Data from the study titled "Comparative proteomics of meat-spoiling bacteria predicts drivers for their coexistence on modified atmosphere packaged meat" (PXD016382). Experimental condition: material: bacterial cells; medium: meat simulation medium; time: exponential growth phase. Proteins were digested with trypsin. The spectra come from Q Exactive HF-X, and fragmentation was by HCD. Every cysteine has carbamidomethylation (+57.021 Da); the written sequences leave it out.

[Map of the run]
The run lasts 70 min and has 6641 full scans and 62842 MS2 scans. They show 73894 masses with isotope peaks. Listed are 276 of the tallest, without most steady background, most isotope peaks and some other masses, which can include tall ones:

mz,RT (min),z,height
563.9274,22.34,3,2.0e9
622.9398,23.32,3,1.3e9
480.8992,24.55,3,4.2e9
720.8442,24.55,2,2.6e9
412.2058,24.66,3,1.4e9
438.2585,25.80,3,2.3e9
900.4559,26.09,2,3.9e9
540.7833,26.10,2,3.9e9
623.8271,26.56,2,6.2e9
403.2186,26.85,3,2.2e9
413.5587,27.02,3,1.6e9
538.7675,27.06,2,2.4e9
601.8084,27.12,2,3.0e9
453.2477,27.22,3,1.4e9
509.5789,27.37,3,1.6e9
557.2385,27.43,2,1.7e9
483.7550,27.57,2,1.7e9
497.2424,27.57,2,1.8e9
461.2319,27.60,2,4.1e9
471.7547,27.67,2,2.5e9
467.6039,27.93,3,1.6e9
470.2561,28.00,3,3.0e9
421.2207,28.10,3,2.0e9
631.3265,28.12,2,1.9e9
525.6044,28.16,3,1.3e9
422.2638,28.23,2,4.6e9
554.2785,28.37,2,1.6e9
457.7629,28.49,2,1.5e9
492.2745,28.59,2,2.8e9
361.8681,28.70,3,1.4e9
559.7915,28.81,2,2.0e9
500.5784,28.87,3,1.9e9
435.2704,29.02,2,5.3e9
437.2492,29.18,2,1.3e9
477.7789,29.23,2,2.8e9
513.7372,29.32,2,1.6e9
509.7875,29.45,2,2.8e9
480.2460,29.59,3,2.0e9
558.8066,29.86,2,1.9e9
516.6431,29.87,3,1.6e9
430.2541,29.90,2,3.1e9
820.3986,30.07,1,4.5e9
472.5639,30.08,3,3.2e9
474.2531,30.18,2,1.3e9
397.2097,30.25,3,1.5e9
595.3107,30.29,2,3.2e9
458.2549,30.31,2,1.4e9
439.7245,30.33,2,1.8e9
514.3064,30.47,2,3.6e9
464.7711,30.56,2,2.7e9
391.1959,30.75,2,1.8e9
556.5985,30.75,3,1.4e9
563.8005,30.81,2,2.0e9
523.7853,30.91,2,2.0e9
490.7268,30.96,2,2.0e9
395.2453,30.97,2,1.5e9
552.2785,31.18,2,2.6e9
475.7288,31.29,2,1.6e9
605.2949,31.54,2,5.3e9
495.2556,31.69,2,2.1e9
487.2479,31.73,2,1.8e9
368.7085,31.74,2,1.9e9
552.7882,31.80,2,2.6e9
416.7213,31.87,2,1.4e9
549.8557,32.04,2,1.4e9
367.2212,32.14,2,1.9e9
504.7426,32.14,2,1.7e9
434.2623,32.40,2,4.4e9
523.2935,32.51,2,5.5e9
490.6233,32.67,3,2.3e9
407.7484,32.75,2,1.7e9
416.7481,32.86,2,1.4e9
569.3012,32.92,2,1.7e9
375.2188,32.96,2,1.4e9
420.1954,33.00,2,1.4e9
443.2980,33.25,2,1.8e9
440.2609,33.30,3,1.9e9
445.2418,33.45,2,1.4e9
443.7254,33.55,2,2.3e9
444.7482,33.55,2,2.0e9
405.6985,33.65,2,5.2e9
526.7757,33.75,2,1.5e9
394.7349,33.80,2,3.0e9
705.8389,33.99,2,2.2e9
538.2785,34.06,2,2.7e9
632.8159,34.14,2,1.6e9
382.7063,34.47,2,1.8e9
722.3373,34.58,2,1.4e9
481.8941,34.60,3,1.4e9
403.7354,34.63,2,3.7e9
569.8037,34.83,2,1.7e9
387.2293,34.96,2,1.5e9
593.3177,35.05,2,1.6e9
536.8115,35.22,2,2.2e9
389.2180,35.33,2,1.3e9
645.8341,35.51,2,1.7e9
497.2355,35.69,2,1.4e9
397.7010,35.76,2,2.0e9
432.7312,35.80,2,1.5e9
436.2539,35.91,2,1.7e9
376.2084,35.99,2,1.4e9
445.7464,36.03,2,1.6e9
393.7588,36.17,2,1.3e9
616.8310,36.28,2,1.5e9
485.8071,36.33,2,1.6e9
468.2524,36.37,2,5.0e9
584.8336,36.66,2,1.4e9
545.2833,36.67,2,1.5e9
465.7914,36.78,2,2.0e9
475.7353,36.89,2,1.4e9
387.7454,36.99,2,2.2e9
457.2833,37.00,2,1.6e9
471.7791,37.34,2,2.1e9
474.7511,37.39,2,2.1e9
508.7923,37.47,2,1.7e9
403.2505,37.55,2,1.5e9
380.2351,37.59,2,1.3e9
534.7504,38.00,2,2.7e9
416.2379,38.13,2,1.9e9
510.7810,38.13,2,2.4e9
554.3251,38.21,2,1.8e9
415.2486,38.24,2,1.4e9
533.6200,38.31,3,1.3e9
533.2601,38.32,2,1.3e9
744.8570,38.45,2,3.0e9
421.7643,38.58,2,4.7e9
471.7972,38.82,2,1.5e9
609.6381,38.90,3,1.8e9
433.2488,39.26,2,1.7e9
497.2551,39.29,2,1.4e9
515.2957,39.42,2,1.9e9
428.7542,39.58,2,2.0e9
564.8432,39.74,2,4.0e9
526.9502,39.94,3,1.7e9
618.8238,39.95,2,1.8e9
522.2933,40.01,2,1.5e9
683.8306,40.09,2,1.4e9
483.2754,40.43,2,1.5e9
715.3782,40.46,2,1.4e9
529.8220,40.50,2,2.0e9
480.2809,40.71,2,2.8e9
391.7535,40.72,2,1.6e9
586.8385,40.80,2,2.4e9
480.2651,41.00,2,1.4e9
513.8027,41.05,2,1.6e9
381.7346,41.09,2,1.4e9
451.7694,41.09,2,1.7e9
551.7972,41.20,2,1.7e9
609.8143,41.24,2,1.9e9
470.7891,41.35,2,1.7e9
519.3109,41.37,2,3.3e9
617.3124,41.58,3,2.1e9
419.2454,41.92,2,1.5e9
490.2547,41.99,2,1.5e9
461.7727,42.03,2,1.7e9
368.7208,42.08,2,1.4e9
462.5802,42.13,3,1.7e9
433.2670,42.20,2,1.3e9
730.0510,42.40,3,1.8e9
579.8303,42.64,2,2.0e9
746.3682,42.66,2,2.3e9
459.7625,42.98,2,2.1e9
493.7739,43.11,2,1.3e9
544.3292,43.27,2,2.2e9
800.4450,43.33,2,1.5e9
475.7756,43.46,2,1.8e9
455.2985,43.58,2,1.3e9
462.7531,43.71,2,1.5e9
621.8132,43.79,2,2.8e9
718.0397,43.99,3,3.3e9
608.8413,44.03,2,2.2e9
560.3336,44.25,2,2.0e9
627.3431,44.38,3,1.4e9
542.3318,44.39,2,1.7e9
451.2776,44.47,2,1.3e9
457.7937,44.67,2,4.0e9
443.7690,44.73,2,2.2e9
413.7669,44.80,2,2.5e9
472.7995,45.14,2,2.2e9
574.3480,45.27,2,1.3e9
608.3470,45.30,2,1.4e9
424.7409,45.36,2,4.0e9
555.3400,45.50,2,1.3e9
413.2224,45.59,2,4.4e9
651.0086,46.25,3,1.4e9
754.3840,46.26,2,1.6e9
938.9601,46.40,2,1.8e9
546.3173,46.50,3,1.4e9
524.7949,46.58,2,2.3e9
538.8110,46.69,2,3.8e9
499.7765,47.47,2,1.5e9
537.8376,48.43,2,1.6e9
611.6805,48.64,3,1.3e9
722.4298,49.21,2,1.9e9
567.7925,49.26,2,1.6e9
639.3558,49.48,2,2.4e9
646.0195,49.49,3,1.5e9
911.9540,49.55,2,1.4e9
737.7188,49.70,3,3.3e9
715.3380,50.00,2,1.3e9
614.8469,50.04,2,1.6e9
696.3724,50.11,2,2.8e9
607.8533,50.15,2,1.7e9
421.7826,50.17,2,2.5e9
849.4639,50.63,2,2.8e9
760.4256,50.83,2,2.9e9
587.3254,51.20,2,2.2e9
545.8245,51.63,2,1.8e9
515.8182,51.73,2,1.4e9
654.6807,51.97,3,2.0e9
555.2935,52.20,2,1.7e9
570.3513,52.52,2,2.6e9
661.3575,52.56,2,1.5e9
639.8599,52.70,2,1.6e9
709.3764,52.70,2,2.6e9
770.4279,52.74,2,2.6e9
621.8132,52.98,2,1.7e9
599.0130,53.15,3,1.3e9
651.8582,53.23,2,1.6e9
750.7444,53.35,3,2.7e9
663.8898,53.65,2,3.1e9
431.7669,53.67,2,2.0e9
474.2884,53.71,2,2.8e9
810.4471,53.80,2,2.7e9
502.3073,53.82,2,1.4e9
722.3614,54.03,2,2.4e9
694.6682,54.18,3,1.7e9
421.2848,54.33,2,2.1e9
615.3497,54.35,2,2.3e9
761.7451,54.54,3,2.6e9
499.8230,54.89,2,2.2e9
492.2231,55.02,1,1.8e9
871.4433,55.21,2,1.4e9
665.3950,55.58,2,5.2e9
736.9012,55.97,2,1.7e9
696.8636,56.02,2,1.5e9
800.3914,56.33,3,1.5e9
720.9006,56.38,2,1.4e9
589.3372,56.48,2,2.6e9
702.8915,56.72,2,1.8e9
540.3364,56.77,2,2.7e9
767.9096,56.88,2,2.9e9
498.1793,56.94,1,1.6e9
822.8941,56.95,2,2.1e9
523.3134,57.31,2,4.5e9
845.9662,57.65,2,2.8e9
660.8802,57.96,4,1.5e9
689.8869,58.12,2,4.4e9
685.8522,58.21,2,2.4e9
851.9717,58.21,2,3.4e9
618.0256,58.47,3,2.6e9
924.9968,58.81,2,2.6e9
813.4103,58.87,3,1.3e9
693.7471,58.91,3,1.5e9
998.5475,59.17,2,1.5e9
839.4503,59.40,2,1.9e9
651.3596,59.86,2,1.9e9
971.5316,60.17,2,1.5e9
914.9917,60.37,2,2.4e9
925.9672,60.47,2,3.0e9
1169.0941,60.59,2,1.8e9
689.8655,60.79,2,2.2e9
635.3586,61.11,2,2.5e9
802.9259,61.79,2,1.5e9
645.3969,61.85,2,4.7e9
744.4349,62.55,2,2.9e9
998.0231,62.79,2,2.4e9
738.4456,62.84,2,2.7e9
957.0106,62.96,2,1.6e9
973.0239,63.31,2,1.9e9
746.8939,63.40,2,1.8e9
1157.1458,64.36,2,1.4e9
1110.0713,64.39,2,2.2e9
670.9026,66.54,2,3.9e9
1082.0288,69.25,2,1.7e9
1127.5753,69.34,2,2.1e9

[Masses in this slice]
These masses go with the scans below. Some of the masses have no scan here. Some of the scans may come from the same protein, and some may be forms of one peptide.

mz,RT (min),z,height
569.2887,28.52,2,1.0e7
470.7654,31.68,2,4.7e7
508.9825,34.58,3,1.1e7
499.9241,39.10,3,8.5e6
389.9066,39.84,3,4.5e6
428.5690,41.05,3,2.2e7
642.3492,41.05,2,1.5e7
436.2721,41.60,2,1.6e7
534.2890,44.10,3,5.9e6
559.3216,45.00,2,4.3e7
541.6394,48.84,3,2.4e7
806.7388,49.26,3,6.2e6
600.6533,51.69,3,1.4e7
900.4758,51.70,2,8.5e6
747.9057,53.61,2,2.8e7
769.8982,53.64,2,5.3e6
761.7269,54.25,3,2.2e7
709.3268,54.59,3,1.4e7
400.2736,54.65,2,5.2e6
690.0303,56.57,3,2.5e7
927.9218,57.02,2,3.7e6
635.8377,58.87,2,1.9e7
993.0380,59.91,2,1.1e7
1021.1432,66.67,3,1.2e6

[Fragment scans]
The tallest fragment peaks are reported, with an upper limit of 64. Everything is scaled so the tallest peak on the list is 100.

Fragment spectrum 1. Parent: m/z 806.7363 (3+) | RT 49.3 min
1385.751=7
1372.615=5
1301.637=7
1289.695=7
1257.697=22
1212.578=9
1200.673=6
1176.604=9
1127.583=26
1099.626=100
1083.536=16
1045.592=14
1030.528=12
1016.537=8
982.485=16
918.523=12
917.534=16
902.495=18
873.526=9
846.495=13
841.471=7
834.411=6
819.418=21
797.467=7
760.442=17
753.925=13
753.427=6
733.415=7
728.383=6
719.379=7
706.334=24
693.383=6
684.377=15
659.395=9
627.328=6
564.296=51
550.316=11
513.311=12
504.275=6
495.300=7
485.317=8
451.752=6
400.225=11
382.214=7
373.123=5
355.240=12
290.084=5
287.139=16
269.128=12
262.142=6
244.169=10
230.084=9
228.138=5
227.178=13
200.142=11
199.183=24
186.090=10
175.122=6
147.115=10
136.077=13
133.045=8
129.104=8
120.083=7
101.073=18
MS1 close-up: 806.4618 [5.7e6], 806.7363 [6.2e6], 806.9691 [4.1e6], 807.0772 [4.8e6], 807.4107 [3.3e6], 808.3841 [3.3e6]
Candidates:
1. VLSHPQALAQCETYLSDELDK picked at isotope +1	firm
Matched peaks:
101.073  imm. Q
129.104  y1-H2O
133.045  imm. C(cam)
136.077  imm. Y
147.115  y1
262.142  y2
504.275  y4
706.334  y6
733.415  b7
819.418  y7
846.495  b8
917.534  b9
982.485  y8
1045.592  b10
1083.536  y9
1212.578  y10
1372.615  y11

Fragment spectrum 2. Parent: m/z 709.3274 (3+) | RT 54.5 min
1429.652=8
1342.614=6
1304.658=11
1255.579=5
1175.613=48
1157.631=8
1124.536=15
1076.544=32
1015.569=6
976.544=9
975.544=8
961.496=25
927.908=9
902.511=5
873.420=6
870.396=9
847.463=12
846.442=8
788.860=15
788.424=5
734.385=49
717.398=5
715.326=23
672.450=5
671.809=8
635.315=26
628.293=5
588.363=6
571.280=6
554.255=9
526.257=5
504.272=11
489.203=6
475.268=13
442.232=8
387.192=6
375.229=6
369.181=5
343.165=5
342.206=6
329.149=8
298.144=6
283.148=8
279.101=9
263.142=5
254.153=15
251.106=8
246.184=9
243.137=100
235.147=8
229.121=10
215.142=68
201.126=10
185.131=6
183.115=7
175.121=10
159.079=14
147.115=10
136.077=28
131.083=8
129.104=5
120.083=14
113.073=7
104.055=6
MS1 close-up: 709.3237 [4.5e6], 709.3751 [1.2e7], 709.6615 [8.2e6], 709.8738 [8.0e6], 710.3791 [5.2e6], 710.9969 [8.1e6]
Candidates:
1. GTLDYFSSMYDEEIGKDR	firm
Matched peaks:
104.055  imm. M
120.083  imm. F
131.083  a2
136.077  imm. Y
159.079  b2
175.121  y1
254.153  b3-H2O
369.181  b4-H2O
387.192  b4
475.268  y4
554.255  y9-NH3++
628.293  y10++
671.809  y11++
715.326  y12++
717.398  y6
788.860  y13++
846.442  y7
870.396  y14++
927.908  y15++
1124.536  y9
1255.579  y10
1342.614  y11
1429.652  y12
Further peaks fit a co-eluting peptide: IEVDNIVMEEVK, 2+, precursor 709.38. Ions: y1 147.115, b2 243.137, y2 246.184, b3 342.206, y3 375.229, y4 504.272, b5 571.280, y5 635.315, y6 734.385, y9 1076.544, y10 1175.613, y11 1304.658

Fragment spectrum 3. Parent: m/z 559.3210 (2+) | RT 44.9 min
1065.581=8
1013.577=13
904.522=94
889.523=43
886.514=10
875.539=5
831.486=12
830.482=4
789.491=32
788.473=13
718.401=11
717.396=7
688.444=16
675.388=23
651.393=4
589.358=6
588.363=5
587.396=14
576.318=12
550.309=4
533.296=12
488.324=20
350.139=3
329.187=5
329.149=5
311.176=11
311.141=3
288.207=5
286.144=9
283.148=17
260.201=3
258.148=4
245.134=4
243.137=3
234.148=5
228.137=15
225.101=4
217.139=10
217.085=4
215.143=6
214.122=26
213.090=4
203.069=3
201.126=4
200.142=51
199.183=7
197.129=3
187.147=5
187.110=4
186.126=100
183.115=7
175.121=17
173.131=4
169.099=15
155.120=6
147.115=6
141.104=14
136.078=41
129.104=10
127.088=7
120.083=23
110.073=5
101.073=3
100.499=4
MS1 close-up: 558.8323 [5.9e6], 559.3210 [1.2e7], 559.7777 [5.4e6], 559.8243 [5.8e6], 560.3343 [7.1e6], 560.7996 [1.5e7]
Candidates:
1. NVDTTVSILR	firm
Matched peaks:
169.099  internal VS-H2O
173.131  internal TV-CO
175.121  y1
183.115  internal TV-H2O
186.126  a2
187.110  internal VS
201.126  internal TV
214.122  b2
217.085  internal DT
288.207  y2
311.141  b3-H2O
329.149  b3
488.324  y4
587.396  y5
688.444  y6
789.491  y7
886.514  y8-H2O
904.522  y8
Further peaks fit a co-eluting peptide: NITIVSNLSR, 2+, precursor 558.83. Ions: b2 228.137, b3 329.187, y5 576.318, y6 675.388, y7 788.473, y8 889.523

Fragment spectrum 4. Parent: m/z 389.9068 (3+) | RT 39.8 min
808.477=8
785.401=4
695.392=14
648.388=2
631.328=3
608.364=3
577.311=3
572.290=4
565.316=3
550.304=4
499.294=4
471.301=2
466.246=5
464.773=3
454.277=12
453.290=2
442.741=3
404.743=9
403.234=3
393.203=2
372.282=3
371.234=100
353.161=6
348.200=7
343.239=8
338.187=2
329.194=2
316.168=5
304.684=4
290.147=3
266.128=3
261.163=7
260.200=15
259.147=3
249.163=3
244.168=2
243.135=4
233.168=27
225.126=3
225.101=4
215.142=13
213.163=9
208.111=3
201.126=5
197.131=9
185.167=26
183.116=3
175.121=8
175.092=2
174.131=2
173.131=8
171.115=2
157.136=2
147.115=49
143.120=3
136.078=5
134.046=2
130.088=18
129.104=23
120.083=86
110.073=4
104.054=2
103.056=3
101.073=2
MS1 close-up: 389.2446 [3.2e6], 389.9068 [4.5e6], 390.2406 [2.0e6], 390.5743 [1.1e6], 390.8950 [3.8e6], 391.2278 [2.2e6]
Candidates:
1. FLVLSHQPVK	firm
Matched peaks:
101.073  imm. Q
110.073  imm. H
120.083  imm. F
129.104  y1-H2O
130.088  y1-NH3
147.115  y1
173.131  internal LS-CO
183.116  internal LS-H2O
185.167  internal LV-CO
197.131  internal PV
201.126  internal LS
213.163  internal LV
225.101  internal SH
233.168  a2
261.163  b2
266.128  internal HQ
304.684  y5++
338.187  internal LSH
343.239  y3
348.200  y6++
353.161  internal SHQ
404.743  y7++
453.290  y4-H2O
454.277  y8++
466.246  internal LSHQ
471.301  y4
608.364  y5
695.392  y6
808.477  y7

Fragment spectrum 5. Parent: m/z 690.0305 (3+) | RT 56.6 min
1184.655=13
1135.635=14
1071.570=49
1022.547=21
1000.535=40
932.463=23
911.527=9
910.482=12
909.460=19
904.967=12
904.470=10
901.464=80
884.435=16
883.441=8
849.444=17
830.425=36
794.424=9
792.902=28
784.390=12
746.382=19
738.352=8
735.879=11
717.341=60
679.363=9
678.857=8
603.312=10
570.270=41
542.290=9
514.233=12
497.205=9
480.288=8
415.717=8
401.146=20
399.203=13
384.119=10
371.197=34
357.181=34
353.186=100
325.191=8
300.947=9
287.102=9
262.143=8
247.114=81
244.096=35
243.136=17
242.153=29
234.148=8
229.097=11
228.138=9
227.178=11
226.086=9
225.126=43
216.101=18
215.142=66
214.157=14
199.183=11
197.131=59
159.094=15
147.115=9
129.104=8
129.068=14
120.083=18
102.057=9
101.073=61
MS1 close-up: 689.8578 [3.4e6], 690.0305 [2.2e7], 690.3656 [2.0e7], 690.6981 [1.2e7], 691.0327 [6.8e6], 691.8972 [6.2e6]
Candidates:
1. ELQINNGDIAVALFGNHDK	firm
Matched peaks:
101.073  imm. Q
102.057  a1
120.083  imm. F
129.104  y1-H2O
147.115  y1
214.157  internal LQ-CO
215.142  a2
225.126  b2-H2O
228.138  internal IN
229.097  internal NN
242.153  internal LQ
243.136  b2
262.143  y2
287.102  internal NGD
353.186  b3-H2O
357.181  internal GDIA
371.197  b3
399.203  y3
401.146  internal NNGD
415.717  y7++
570.270  y5
678.857  y13++
679.363  y13++ M+1
717.341  y6
735.879  y14++
784.390  y15-NH3++
792.902  y15++
830.425  y7
849.444  y16++
884.435  y8-NH3
901.464  y8
904.470  y17-H2O++
904.967  y17-NH3++
1000.535  y9
1071.570  y10
1184.655  y11

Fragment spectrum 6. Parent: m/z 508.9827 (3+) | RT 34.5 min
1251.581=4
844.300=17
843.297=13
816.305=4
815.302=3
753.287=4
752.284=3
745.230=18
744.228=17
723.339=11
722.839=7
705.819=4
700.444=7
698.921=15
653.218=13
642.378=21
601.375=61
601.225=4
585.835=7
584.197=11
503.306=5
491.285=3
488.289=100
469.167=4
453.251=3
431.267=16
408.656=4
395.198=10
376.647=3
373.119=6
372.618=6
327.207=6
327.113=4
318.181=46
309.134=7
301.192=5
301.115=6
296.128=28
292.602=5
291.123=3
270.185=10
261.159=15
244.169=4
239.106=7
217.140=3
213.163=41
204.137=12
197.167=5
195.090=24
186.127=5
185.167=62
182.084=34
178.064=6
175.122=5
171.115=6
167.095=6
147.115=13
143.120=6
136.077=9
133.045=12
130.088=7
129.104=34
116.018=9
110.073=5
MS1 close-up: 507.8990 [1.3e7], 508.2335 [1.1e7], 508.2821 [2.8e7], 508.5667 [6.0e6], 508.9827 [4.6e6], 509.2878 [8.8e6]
Candidates:
1. KLILTRPAVEAGEK	good
Matched peaks:
129.104  y1-H2O
130.088  y1-NH3
147.115  y1
167.095  y3++
503.306  precursor-NH3+++
585.835  y11++
642.378  y12++
698.921  y13++

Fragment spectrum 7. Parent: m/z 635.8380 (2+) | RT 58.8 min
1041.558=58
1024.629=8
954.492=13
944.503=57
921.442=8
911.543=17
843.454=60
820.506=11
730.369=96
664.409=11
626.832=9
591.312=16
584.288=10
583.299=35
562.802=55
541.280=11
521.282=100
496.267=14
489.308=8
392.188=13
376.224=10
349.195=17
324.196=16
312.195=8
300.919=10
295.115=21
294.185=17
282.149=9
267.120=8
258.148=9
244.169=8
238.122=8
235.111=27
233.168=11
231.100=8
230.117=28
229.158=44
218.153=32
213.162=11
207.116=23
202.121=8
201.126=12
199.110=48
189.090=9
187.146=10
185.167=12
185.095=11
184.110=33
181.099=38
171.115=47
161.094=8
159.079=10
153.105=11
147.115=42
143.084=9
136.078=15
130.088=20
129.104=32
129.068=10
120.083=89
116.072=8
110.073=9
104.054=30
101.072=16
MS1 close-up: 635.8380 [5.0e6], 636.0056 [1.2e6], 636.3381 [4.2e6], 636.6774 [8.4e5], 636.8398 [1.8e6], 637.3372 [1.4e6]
Candidates:
1. AGTPTIFSFMAK	firm
Matched peaks:
101.072  a2
104.054  imm. M
120.083  imm. F
129.068  b2
129.104  y1-H2O
130.088  y1-NH3
147.115  y1
159.079  internal GT
171.115  internal TP-CO
181.099  internal TP-H2O
199.110  internal TP
201.126  y2-NH3
202.121  a3
207.116  internal FS-CO
218.153  y2
230.117  b3
235.111  internal FS
294.185  internal PTI-H2O
312.195  internal PTI
349.195  y3
496.267  y4
521.282  y9++
562.802  y10-H2O++
583.299  y5
591.312  y11-H2O++
626.832  precursor-H2O++
730.369  y6
843.454  y7
944.503  y8
1041.558  y9

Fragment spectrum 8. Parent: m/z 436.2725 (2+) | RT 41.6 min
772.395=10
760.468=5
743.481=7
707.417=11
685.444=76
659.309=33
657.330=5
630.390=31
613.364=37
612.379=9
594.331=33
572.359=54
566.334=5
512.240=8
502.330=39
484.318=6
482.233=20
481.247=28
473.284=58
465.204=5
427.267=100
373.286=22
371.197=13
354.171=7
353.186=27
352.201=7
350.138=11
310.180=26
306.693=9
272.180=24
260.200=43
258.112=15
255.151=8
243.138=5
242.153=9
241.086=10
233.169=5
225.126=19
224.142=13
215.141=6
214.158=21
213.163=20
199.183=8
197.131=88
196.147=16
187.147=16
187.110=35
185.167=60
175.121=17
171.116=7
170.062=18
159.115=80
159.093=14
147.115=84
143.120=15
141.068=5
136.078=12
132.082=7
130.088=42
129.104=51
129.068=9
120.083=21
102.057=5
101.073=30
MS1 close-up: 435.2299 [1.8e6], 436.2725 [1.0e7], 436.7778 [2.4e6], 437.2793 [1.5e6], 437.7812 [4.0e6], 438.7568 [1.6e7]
Candidates:
1. QLQELLK	firm
Matched peaks:
101.073  a1
102.057  imm. E
129.104  y1-H2O
130.088  y1-NH3
147.115  y1
214.158  a2
215.141  internal EL-CO
224.142  b2-H2O
225.126  b2-NH3
242.153  b2
243.138  internal EL
258.112  internal QE
260.200  y2
306.693  y5-H2O++
352.201  b3-H2O
353.186  b3-NH3
371.197  internal LQE
373.286  y3
427.267  precursor-H2O++
481.247  b4-H2O
482.233  b4-NH3
484.318  y4-H2O
502.330  y4
594.331  b5-H2O
612.379  y5-H2O
613.364  y5-NH3
630.390  y5
707.417  b6-H2O
743.481  y6

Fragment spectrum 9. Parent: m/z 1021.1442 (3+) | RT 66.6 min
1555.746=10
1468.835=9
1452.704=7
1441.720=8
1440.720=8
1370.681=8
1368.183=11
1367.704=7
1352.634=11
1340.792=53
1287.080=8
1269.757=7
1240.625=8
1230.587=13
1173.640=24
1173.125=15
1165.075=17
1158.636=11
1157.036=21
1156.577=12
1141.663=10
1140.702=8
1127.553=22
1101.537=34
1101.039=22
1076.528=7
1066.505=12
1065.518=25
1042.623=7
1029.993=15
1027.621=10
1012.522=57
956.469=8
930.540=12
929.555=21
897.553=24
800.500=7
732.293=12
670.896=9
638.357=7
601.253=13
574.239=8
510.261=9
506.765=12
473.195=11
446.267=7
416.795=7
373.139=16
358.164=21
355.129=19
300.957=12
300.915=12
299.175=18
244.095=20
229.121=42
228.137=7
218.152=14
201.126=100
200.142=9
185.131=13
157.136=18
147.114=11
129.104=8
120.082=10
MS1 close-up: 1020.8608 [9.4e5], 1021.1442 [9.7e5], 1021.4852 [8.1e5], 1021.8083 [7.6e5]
Candidates:
1. DIEDQMQAAFDQLDAEIDPNYKYEAK picked at isotope +1	firm
Matched peaks:
120.082  imm. F
129.104  y1-H2O
147.114  y1
200.142  y2-H2O
201.126  a2
218.152  y2
229.121  b2
244.095  internal DQ
355.129  internal EDQ-H2O
358.164  b3
373.139  internal EDQ
473.195  b4
506.765  y8++
510.261  y4
601.253  b5
638.357  y5
732.293  b6
956.469  y16++
1012.522  y8
1029.993  y17++
1065.518  y18++
1101.039  y19++
1101.537  y19++ M+1
1127.553  y9
1165.075  y20++
1230.587  y21++
1240.625  y10
1440.720  y12
1441.720  y12 M+1
1555.746  y13

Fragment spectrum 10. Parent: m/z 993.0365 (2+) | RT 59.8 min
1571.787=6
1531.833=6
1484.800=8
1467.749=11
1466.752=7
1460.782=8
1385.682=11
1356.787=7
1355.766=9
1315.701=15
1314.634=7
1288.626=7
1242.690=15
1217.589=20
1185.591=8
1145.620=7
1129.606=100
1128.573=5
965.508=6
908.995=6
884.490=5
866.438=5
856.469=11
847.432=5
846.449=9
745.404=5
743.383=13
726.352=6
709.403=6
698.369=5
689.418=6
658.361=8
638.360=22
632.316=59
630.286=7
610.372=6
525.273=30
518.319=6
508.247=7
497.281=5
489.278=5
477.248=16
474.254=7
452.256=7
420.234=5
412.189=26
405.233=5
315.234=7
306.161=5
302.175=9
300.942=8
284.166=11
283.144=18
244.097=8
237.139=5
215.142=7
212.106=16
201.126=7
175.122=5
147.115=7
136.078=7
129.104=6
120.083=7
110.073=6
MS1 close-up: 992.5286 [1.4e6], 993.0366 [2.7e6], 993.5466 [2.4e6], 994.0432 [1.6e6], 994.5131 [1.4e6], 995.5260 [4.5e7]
Candidates:
1. AFPNAELIPSVTIPDCIK	firm
Matched peaks:
120.083  imm. F
129.104  y1-H2O
147.115  y1
283.144  internal PNA
284.166  internal PSV
412.189  internal PNAE
420.234  y3
525.273  internal PNAEL
632.316  y5
638.360  internal PNAELI
726.352  b7-NH3
743.383  b7
745.404  y6
846.449  y7
856.469  b8
1129.606  y10
1242.690  y11
1355.766  y12
Further peaks fit a co-eluting peptide: SLTISVAEGYVDYVNDIK, 2+, precursor 993.52. Ions: b2 201.126, b3 302.175, y7 866.438, y8 965.508, y9 1128.573, y10 1185.591, y11 1314.634, y12 1385.682, y14 1571.787

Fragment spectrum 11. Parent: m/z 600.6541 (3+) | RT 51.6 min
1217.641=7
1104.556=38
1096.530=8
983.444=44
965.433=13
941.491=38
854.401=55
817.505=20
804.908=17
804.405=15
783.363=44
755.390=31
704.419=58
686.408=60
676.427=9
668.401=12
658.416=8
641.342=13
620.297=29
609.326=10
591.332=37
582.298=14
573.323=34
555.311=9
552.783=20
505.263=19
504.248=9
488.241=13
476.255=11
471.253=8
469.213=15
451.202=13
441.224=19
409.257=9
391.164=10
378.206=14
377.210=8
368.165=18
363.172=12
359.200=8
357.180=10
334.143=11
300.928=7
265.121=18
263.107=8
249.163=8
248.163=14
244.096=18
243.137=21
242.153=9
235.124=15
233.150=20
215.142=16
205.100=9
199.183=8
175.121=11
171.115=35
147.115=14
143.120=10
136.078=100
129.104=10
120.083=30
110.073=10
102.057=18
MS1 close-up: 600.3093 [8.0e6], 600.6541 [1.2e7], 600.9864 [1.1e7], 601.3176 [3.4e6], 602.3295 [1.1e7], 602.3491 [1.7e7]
Candidates:
1. HPVVASIIEAYDQETK	firm
Matched peaks:
102.057  imm. E
110.073  imm. H
129.104  y1-H2O
136.078  imm. Y
143.120  internal VA-CO
147.115  y1
171.115  internal VA
215.142  internal IE-CO
235.124  b2
243.137  internal IE
244.096  internal DQ
248.163  y2
359.200  y3-H2O
377.210  y3
409.257  b8++
488.241  y4-NH3
505.263  y4
573.323  b6-H2O
591.332  b6
620.297  y5
676.427  a7
686.408  b7-H2O
704.419  b7
783.363  y6
817.505  b8
854.401  y7
965.433  y8-H2O
983.444  y8
1096.530  y9

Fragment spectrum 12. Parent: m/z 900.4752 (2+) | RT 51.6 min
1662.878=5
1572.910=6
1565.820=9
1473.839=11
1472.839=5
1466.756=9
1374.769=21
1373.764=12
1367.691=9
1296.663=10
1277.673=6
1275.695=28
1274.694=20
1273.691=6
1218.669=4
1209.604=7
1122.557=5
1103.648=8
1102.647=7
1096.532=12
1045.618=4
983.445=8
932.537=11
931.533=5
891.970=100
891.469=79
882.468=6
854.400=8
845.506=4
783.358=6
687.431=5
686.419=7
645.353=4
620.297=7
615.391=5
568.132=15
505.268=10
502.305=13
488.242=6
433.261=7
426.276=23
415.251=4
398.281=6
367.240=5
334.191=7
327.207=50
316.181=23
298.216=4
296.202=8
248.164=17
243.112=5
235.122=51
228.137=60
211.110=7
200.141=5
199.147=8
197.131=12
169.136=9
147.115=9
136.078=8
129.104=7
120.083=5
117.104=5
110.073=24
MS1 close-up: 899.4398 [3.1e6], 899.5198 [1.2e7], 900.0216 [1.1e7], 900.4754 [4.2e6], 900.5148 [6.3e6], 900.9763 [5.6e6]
Same neutral mass as scan 11, at another charge and at about the same time. The peaks in common include that scan's y1, y2, y4, y5, y6, y7, y8 and y9.
Candidates:
1. HPVVASIIEAYDQETK	firm
Matched peaks:
110.073  imm. H
129.104  y1-H2O
136.078  imm. Y
147.115  y1
235.122  b2
248.164  y2
296.202  internal PVV
316.181  b3-H2O
334.191  b3
367.240  internal PVVA
415.251  b4-H2O
433.261  b4
488.242  y4-NH3
505.268  y4
620.297  y5
783.358  y6
854.400  y7
891.469  precursor-H2O++
891.970  precursor-H2O++ M+1
983.445  y8
1096.532  y9
1209.604  y10
1277.673  b12-H2O
1367.691  y12
1466.756  y13
1565.820  y14
1662.878  y15
Further peaks fit a co-eluting peptide: VQVVVGDGLSSAAIGANIK, 2+, precursor 899.52. Ions: b2 228.137, b3 327.207, b4 426.276, y5 502.305, y6 615.391, y10 931.533, y14 1273.691

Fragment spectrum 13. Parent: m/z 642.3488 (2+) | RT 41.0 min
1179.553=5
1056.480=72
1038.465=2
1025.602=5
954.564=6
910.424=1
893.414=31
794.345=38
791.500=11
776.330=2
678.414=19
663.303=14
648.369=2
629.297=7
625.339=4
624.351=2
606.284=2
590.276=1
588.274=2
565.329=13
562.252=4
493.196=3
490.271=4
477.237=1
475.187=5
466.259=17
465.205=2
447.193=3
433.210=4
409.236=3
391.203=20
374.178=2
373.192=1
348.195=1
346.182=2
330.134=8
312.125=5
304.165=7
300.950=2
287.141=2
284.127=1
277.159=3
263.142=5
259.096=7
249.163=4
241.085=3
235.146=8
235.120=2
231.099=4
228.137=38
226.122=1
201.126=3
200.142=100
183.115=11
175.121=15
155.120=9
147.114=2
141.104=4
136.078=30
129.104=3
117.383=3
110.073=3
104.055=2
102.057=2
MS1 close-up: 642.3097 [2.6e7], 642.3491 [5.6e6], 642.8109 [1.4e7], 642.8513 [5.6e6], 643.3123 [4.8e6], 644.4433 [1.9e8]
Candidates:
1. EEAYILVGPHR	firm
Matched peaks:
102.057  a1
110.073  imm. H
136.078  imm. Y
175.121  y1
231.099  a2
241.085  b2-H2O
259.096  b2
312.125  b3-H2O
330.134  b3
348.195  internal AYI
409.236  y3
465.205  a4
466.259  y4
475.187  b4-H2O
477.237  internal EAYI
493.196  b4
565.329  y5
588.274  b5-H2O
606.284  b5
678.414  y6
791.500  y7
954.564  y8
1025.602  y9
Further peaks fit a co-eluting peptide: NIYVMTEEER, 2+, precursor 642.31. Ions: b2 228.137, y2 304.165, b3 391.203, y3 433.210, b4 490.271, y4 562.252, y5 663.303, y6 794.345, y7 893.414, y8 1056.480

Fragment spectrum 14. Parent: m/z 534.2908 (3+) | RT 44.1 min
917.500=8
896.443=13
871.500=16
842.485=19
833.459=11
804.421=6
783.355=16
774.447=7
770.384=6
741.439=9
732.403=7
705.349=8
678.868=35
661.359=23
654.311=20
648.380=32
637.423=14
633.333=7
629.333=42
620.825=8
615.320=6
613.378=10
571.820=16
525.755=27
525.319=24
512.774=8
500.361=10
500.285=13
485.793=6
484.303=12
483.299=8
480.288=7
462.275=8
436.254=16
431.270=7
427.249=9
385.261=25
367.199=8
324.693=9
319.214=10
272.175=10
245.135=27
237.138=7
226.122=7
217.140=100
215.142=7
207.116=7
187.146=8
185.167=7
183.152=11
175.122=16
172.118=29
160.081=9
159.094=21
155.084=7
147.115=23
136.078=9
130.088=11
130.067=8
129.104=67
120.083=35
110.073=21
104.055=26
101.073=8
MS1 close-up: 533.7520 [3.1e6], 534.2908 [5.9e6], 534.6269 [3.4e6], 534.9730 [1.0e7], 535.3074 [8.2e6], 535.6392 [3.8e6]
Candidates:
1. MIVN[+0.9840]GDKTQIDLPR	firm
Matched peaks:
101.073  imm. Q
104.055  imm. M
175.122  y1
217.140  a2
245.135  b2
272.175  y2
385.261  y3
485.793  y8++
500.285  y4
571.820  y10++
613.378  y5
620.825  y11-NH3++
629.333  y11++
678.868  y12++
741.439  y6
842.485  y7

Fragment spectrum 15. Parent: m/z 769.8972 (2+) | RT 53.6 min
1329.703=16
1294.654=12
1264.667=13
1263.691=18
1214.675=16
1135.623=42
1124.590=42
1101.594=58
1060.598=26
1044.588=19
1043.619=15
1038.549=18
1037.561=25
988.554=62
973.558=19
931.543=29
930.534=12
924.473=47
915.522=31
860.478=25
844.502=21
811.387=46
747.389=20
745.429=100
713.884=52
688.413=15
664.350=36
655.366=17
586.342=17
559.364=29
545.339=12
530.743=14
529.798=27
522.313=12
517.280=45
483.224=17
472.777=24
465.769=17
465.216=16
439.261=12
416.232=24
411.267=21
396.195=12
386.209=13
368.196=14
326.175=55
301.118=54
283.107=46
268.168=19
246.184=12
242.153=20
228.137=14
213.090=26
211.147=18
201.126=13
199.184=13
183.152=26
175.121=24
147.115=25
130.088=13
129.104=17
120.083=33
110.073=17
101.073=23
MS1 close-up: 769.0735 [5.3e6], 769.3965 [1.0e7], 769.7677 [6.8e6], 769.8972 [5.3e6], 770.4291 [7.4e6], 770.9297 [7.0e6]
Candidates:
1. EGNLSLIM[+15.9949]FPSGTR picked at isotope +1	firm
Matched peaks:
120.083  imm. F
175.121  y1
283.107  b3-H2O
301.118  b3
396.195  b4-H2O
483.224  b5-H2O
517.280  y5
664.350  y6
747.389  y7-CH4SO
811.387  y7
860.478  y8-CH4SO
924.473  y8
973.558  y9-CH4SO
1037.561  y9
1060.598  y10-CH4SO
1124.590  y10

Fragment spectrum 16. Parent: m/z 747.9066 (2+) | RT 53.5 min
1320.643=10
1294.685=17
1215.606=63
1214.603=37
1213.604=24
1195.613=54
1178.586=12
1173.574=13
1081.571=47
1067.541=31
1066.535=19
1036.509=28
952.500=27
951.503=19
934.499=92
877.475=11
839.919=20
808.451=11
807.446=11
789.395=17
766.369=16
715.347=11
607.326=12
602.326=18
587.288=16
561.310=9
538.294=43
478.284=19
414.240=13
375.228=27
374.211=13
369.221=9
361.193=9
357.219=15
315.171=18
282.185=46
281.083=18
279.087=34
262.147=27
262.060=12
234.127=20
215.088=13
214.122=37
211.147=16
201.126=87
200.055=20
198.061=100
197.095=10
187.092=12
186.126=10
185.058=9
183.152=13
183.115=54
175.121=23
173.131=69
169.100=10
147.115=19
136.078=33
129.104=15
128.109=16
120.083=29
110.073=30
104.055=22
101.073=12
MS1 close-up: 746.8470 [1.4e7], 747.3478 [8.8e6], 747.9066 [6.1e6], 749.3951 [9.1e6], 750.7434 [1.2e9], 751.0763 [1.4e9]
Candidates:
1. VTVNFGEPIYLDK	firm
Matched peaks:
120.083  imm. F
129.104  y1-H2O
136.078  imm. Y
147.115  y1
173.131  a2
183.115  b2-H2O
183.152  internal PI-CO
186.126  internal VN-CO
201.126  b2
211.147  internal PI
214.122  internal VN
282.185  b3-H2O
315.171  internal TVN
357.219  y3-H2O
361.193  internal VNF
374.211  internal PIY
375.228  y3
414.240  b4
538.294  y4
561.310  b5
602.326  internal PIYLD
877.475  y7
934.499  y8
1081.571  y9
1178.586  y10-NH3
1195.613  y10
1294.685  y11
Further peaks fit a co-eluting peptide: M[+15.9949]MFDGSSIEGFVR, 2+, precursor 746.34. Ions: y1 175.121, b2 279.087, y4 478.284, y5 607.326, y7 807.446, y9 951.503, y10 1066.535, y11 1213.604

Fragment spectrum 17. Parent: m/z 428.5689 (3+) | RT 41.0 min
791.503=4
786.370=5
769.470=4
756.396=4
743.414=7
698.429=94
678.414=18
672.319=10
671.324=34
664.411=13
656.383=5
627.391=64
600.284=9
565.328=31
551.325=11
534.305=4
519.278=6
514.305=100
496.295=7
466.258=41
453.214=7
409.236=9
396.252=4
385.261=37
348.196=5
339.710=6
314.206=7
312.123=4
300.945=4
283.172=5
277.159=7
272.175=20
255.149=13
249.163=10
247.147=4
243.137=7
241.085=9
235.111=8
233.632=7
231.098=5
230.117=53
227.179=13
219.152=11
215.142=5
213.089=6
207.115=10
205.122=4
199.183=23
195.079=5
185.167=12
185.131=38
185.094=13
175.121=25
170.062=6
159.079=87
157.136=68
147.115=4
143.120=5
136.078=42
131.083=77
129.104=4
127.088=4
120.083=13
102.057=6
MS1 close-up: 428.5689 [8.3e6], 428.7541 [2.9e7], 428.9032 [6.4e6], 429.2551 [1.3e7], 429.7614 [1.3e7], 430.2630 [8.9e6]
Same neutral mass as scan 13, in a different charge state and at about the same time. Shared peaks include that scan's y1, y3, y4, y5, y6 and y7.
Candidates:
1. EEAYILVGPHR	good
Matched peaks:
102.057  a1
136.078  imm. Y
175.121  y1
205.122  y3++
231.098  a2
233.632  y4++
241.085  b2-H2O
312.123  b3-H2O
339.710  y6++
396.252  y7++
409.236  y3
466.258  y4
565.328  y5
678.414  y6
791.503  y7
Further peaks fit a co-eluting peptide: SAALELPR, 2+, precursor 428.75. Ions: b2 159.079, b3 230.117, y2 272.175, y3 385.261, y4 514.305, y5 627.391, y6 698.429, y7 769.470

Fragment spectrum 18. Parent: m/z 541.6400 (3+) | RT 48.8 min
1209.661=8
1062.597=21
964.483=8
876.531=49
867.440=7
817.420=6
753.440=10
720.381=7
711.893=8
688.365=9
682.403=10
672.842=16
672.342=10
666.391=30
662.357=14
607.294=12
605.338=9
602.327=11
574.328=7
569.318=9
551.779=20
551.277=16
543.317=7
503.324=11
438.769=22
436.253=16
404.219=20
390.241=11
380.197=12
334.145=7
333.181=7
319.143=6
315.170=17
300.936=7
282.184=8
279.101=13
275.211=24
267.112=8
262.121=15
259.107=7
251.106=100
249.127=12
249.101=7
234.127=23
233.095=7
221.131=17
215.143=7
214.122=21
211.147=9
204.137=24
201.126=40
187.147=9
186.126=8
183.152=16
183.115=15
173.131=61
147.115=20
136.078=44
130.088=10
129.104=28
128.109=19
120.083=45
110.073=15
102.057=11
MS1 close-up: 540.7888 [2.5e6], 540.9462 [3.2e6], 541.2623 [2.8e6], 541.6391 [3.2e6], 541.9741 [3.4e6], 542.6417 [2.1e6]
Compared with scan 16, this peptide measures about 128.10 Da heavier. The peaks in common include that scan's b2 and y1. Shifted by that mass: that scan's y3 to 503.324 (y4 here), y4 to 666.391 (y5 here), y8 to 1062.597 (y9 here), y9 to 1209.661 (y10 here).
Candidates:
1. VTVNFGEPIYLDKK	firm
Matched peaks:
102.057  imm. E
120.083  imm. F
129.104  y1-H2O
130.088  y1-NH3
136.078  imm. Y
147.115  y1
173.131  a2
183.115  b2-H2O
183.152  internal PI-CO
186.126  internal VN-CO
201.126  b2
211.147  internal PI
214.122  internal VN
234.127  internal NF-CO
262.121  internal NF
275.211  y2
282.184  b3-H2O
315.170  internal TVN
319.143  internal NFG
334.145  internal FGE
390.241  y3
438.769  y7++
503.324  y4
602.327  internal PIYLD
605.338  y10++
662.357  y11++
666.391  y5
711.893  y12++
876.531  y7
1062.597  y9
1209.661  y10
Further peaks fit a co-eluting peptide: DYLEHFENGLAEGK, 3+, precursor 541.26. Ions: y2 204.137, b2 279.101, y3 333.181, y4 404.219, y6 574.328, y8 817.420, y9 964.483

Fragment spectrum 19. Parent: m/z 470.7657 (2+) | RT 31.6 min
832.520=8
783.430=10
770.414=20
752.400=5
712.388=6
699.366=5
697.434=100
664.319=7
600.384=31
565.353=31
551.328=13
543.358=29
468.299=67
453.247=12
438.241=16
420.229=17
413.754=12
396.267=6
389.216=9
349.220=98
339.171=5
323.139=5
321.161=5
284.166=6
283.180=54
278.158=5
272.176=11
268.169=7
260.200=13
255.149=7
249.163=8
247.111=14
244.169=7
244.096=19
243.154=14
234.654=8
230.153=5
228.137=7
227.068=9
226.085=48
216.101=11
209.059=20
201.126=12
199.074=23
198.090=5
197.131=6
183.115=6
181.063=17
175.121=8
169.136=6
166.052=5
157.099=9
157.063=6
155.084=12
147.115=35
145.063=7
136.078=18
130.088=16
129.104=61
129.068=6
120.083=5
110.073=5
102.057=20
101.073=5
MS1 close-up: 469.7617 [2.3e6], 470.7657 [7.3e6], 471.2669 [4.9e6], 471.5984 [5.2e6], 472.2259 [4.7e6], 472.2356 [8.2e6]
Candidates:
1. ENPGPSVIK	good
Matched peaks:
102.057  a1
129.104  y1-H2O
130.088  y1-NH3
147.115  y1
216.101  a2
226.085  b2-H2O
227.068  b2-NH3
244.096  b2
260.200  y2
284.166  internal PSV
323.139  b3-H2O
339.171  internal PGPS
349.220  y7++
438.241  internal PGPSV
543.358  y5
551.328  internal PGPSVI
600.384  y6
697.434  y7

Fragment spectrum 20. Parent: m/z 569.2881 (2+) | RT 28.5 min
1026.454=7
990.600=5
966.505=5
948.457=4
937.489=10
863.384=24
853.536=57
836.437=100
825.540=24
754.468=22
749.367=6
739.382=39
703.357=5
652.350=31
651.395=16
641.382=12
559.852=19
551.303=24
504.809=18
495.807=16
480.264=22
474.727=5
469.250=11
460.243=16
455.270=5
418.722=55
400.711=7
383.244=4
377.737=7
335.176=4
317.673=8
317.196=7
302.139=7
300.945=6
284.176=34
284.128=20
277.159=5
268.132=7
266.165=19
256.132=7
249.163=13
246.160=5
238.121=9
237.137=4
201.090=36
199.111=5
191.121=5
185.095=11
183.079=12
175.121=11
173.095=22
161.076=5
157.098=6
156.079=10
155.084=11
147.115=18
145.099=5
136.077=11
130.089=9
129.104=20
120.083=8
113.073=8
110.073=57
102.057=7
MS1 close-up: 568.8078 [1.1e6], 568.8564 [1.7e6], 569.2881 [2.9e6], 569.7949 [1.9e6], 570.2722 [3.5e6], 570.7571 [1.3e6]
Candidates:
1. EATPSTAYAAR	firm
Matched peaks:
102.057  a1
136.077  imm. Y
157.098  internal PS-CO
173.095  a2
175.121  y1
183.079  b2-H2O
185.095  internal PS
199.111  internal TP
201.090  b2
246.160  y2
284.128  b3-H2O
302.139  b3
317.196  y3
317.673  y6-H2O++
418.722  y8++
460.243  y9-H2O++
469.250  y9++
480.264  y4
551.303  y5
652.350  y6
739.382  y7
836.437  y8
937.489  y9

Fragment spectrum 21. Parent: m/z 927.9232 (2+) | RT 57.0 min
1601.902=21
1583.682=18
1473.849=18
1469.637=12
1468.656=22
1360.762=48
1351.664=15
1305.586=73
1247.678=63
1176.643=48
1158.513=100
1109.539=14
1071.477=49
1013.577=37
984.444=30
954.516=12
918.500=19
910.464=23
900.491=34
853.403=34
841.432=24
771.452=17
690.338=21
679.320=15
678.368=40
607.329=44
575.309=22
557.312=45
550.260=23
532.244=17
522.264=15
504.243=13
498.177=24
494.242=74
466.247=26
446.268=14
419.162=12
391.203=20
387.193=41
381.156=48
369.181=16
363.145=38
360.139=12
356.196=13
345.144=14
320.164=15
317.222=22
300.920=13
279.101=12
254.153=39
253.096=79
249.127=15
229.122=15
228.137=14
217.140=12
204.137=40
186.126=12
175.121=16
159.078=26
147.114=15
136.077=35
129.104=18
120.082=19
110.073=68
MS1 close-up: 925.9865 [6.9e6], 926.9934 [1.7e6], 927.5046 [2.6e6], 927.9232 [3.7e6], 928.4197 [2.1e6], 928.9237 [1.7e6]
Relative to scan 2, this peptide measures about 271.13 Da lighter. Shared peaks include scan 2's b2 and b4. Shifted by that mass: that scan's y4 to 204.137 (y2 here), y6 to 446.268 (y4 here), y7 to 575.309 (y5 here), y9 to 853.403 (y7 here), y10 to 984.444 (y8 here).
Candidates:
1. GTLDYFSSMYDEEIGK	firm
Matched peaks:
120.082  imm. F
129.104  y1-H2O
136.077  imm. Y
147.114  y1
159.078  b2
186.126  y2-H2O
204.137  y2
254.153  b3-H2O
317.222  y3
369.181  b4-H2O
387.193  b4
446.268  y4
522.264  a5
532.244  b5-H2O
550.260  b5
575.309  y5
679.320  b6-H2O
690.338  y6
853.403  y7
984.444  y8
1071.477  y9
1158.513  y10
1305.586  y11
1468.656  y12
1583.682  y13

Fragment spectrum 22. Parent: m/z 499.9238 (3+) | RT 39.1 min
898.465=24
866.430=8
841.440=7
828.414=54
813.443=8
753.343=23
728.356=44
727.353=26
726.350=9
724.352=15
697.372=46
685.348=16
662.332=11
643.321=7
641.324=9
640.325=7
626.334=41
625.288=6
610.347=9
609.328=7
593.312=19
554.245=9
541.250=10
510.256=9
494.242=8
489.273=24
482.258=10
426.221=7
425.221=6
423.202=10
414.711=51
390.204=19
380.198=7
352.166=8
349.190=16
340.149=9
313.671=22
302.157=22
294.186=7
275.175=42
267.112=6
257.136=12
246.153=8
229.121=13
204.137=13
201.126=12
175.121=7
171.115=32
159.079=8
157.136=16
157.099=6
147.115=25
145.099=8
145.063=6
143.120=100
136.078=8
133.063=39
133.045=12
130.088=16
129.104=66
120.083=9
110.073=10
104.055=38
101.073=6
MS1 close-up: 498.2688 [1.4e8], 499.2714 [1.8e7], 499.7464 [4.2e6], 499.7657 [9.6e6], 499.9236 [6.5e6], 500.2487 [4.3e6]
Candidates: unassigned

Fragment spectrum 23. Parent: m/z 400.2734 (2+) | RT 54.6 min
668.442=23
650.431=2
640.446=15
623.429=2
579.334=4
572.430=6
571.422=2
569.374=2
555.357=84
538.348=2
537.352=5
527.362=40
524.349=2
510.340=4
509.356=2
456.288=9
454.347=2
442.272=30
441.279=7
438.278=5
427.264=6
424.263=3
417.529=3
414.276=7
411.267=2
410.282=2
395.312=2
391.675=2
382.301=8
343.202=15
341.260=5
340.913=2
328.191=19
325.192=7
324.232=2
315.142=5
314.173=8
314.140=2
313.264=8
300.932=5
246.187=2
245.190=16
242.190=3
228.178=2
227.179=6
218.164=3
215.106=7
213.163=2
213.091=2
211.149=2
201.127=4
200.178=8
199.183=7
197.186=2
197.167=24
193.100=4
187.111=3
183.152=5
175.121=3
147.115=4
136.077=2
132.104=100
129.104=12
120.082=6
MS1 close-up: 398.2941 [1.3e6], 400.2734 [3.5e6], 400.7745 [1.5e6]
Candidates: none found

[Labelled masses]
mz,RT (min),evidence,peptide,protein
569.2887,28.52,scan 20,EATPSTAYAAR,pheA
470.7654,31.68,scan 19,ENPGPSVIK,1-acyl-sn-glycerol-3-phosphate acyltransferase (A0AAW9JXD2)
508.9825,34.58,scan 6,KLILTRPAVEAGEK,PhoH-like protein (A0AAW9JN08)
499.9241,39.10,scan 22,no label,-
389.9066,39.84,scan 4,FLVLSHQPVK,pheA
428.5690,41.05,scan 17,EEAYILVGPHR,1-acyl-sn-glycerol-3-phosphate acyltransferase (A0AAW9JXD2)
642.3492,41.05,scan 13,EEAYILVGPHR,1-acyl-sn-glycerol-3-phosphate acyltransferase (A0AAW9JXD2)
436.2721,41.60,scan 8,QLQELLK,PhoH-like protein (A0AAW9JN08)
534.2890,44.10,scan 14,MIVN[+0.9840]GDKTQIDLPR,PhoH-like protein (A0AAW9JN08)
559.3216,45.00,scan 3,NVDTTVSILR,PhoH-like protein (A0AAW9JN08)
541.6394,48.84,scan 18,VTVNFGEPIYLDKK,1-acyl-sn-glycerol-3-phosphate acyltransferase (A0AAW9JXD2)
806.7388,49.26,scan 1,VLSHPQALAQCETYLSDELDK picked at isotope +1,pheA
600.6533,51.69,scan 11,HPVVASIIEAYDQETK,PhoH-like protein (A0AAW9JN08)
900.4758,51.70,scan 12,HPVVASIIEAYDQETK,PhoH-like protein (A0AAW9JN08)
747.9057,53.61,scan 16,VTVNFGEPIYLDK,1-acyl-sn-glycerol-3-phosphate acyltransferase (A0AAW9JXD2)
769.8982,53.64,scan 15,EGNLSLIM[+15.9949]FPSGTR picked at isotope +1,1-acyl-sn-glycerol-3-phosphate acyltransferase (A0AAW9JXD2)
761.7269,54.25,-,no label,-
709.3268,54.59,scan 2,GTLDYFSSMYDEEIGKDR,PhoH-like protein (A0AAW9JN08)
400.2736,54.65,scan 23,no label,-
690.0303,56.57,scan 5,ELQINNGDIAVALFGNHDK,PhoH-like protein (A0AAW9JN08)
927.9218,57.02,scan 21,GTLDYFSSMYDEEIGK,PhoH-like protein (A0AAW9JN08)
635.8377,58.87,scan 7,AGTPTIFSFMAK,1-acyl-sn-glycerol-3-phosphate acyltransferase (A0AAW9JXD2)
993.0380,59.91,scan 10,AFPNAELIPSVTIPDCIK,pheA
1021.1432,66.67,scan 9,DIEDQMQAAFDQLDAEIDPNYKYEAK picked at isotope +1,1-acyl-sn-glycerol-3-phosphate acyltransferase (A0AAW9JXD2)

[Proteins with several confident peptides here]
- Scans 1, 4, 10 and 20: 4 peptides of Prephenate dehydratase (pheA, A0AAW9K2I3). These scans cover residues 20-37, 102-122, 126-136 and 177-186 of its 282 residues.
- Scans 2, 3, 5, 6, 8, 11, 12, 14 and 21: 8 peptides of PhoH-like protein (RAK27_04865, A0AAW9JN08). These scans cover residues 10-28, 56-72, 92-109, 163-176, 261-274 and 306-321 of its 328 residues.
- Scans 7, 9, 13, 15, 16, 17, 18 and 19: 7 peptides of 1-acyl-sn-glycerol-3-phosphate acyltransferase (RAK27_05735, A0AAW9JXD2). These scans cover residues 32-42, 53-64, 88-96, 104-117, 157-170 and 180-205 of its 205 residues.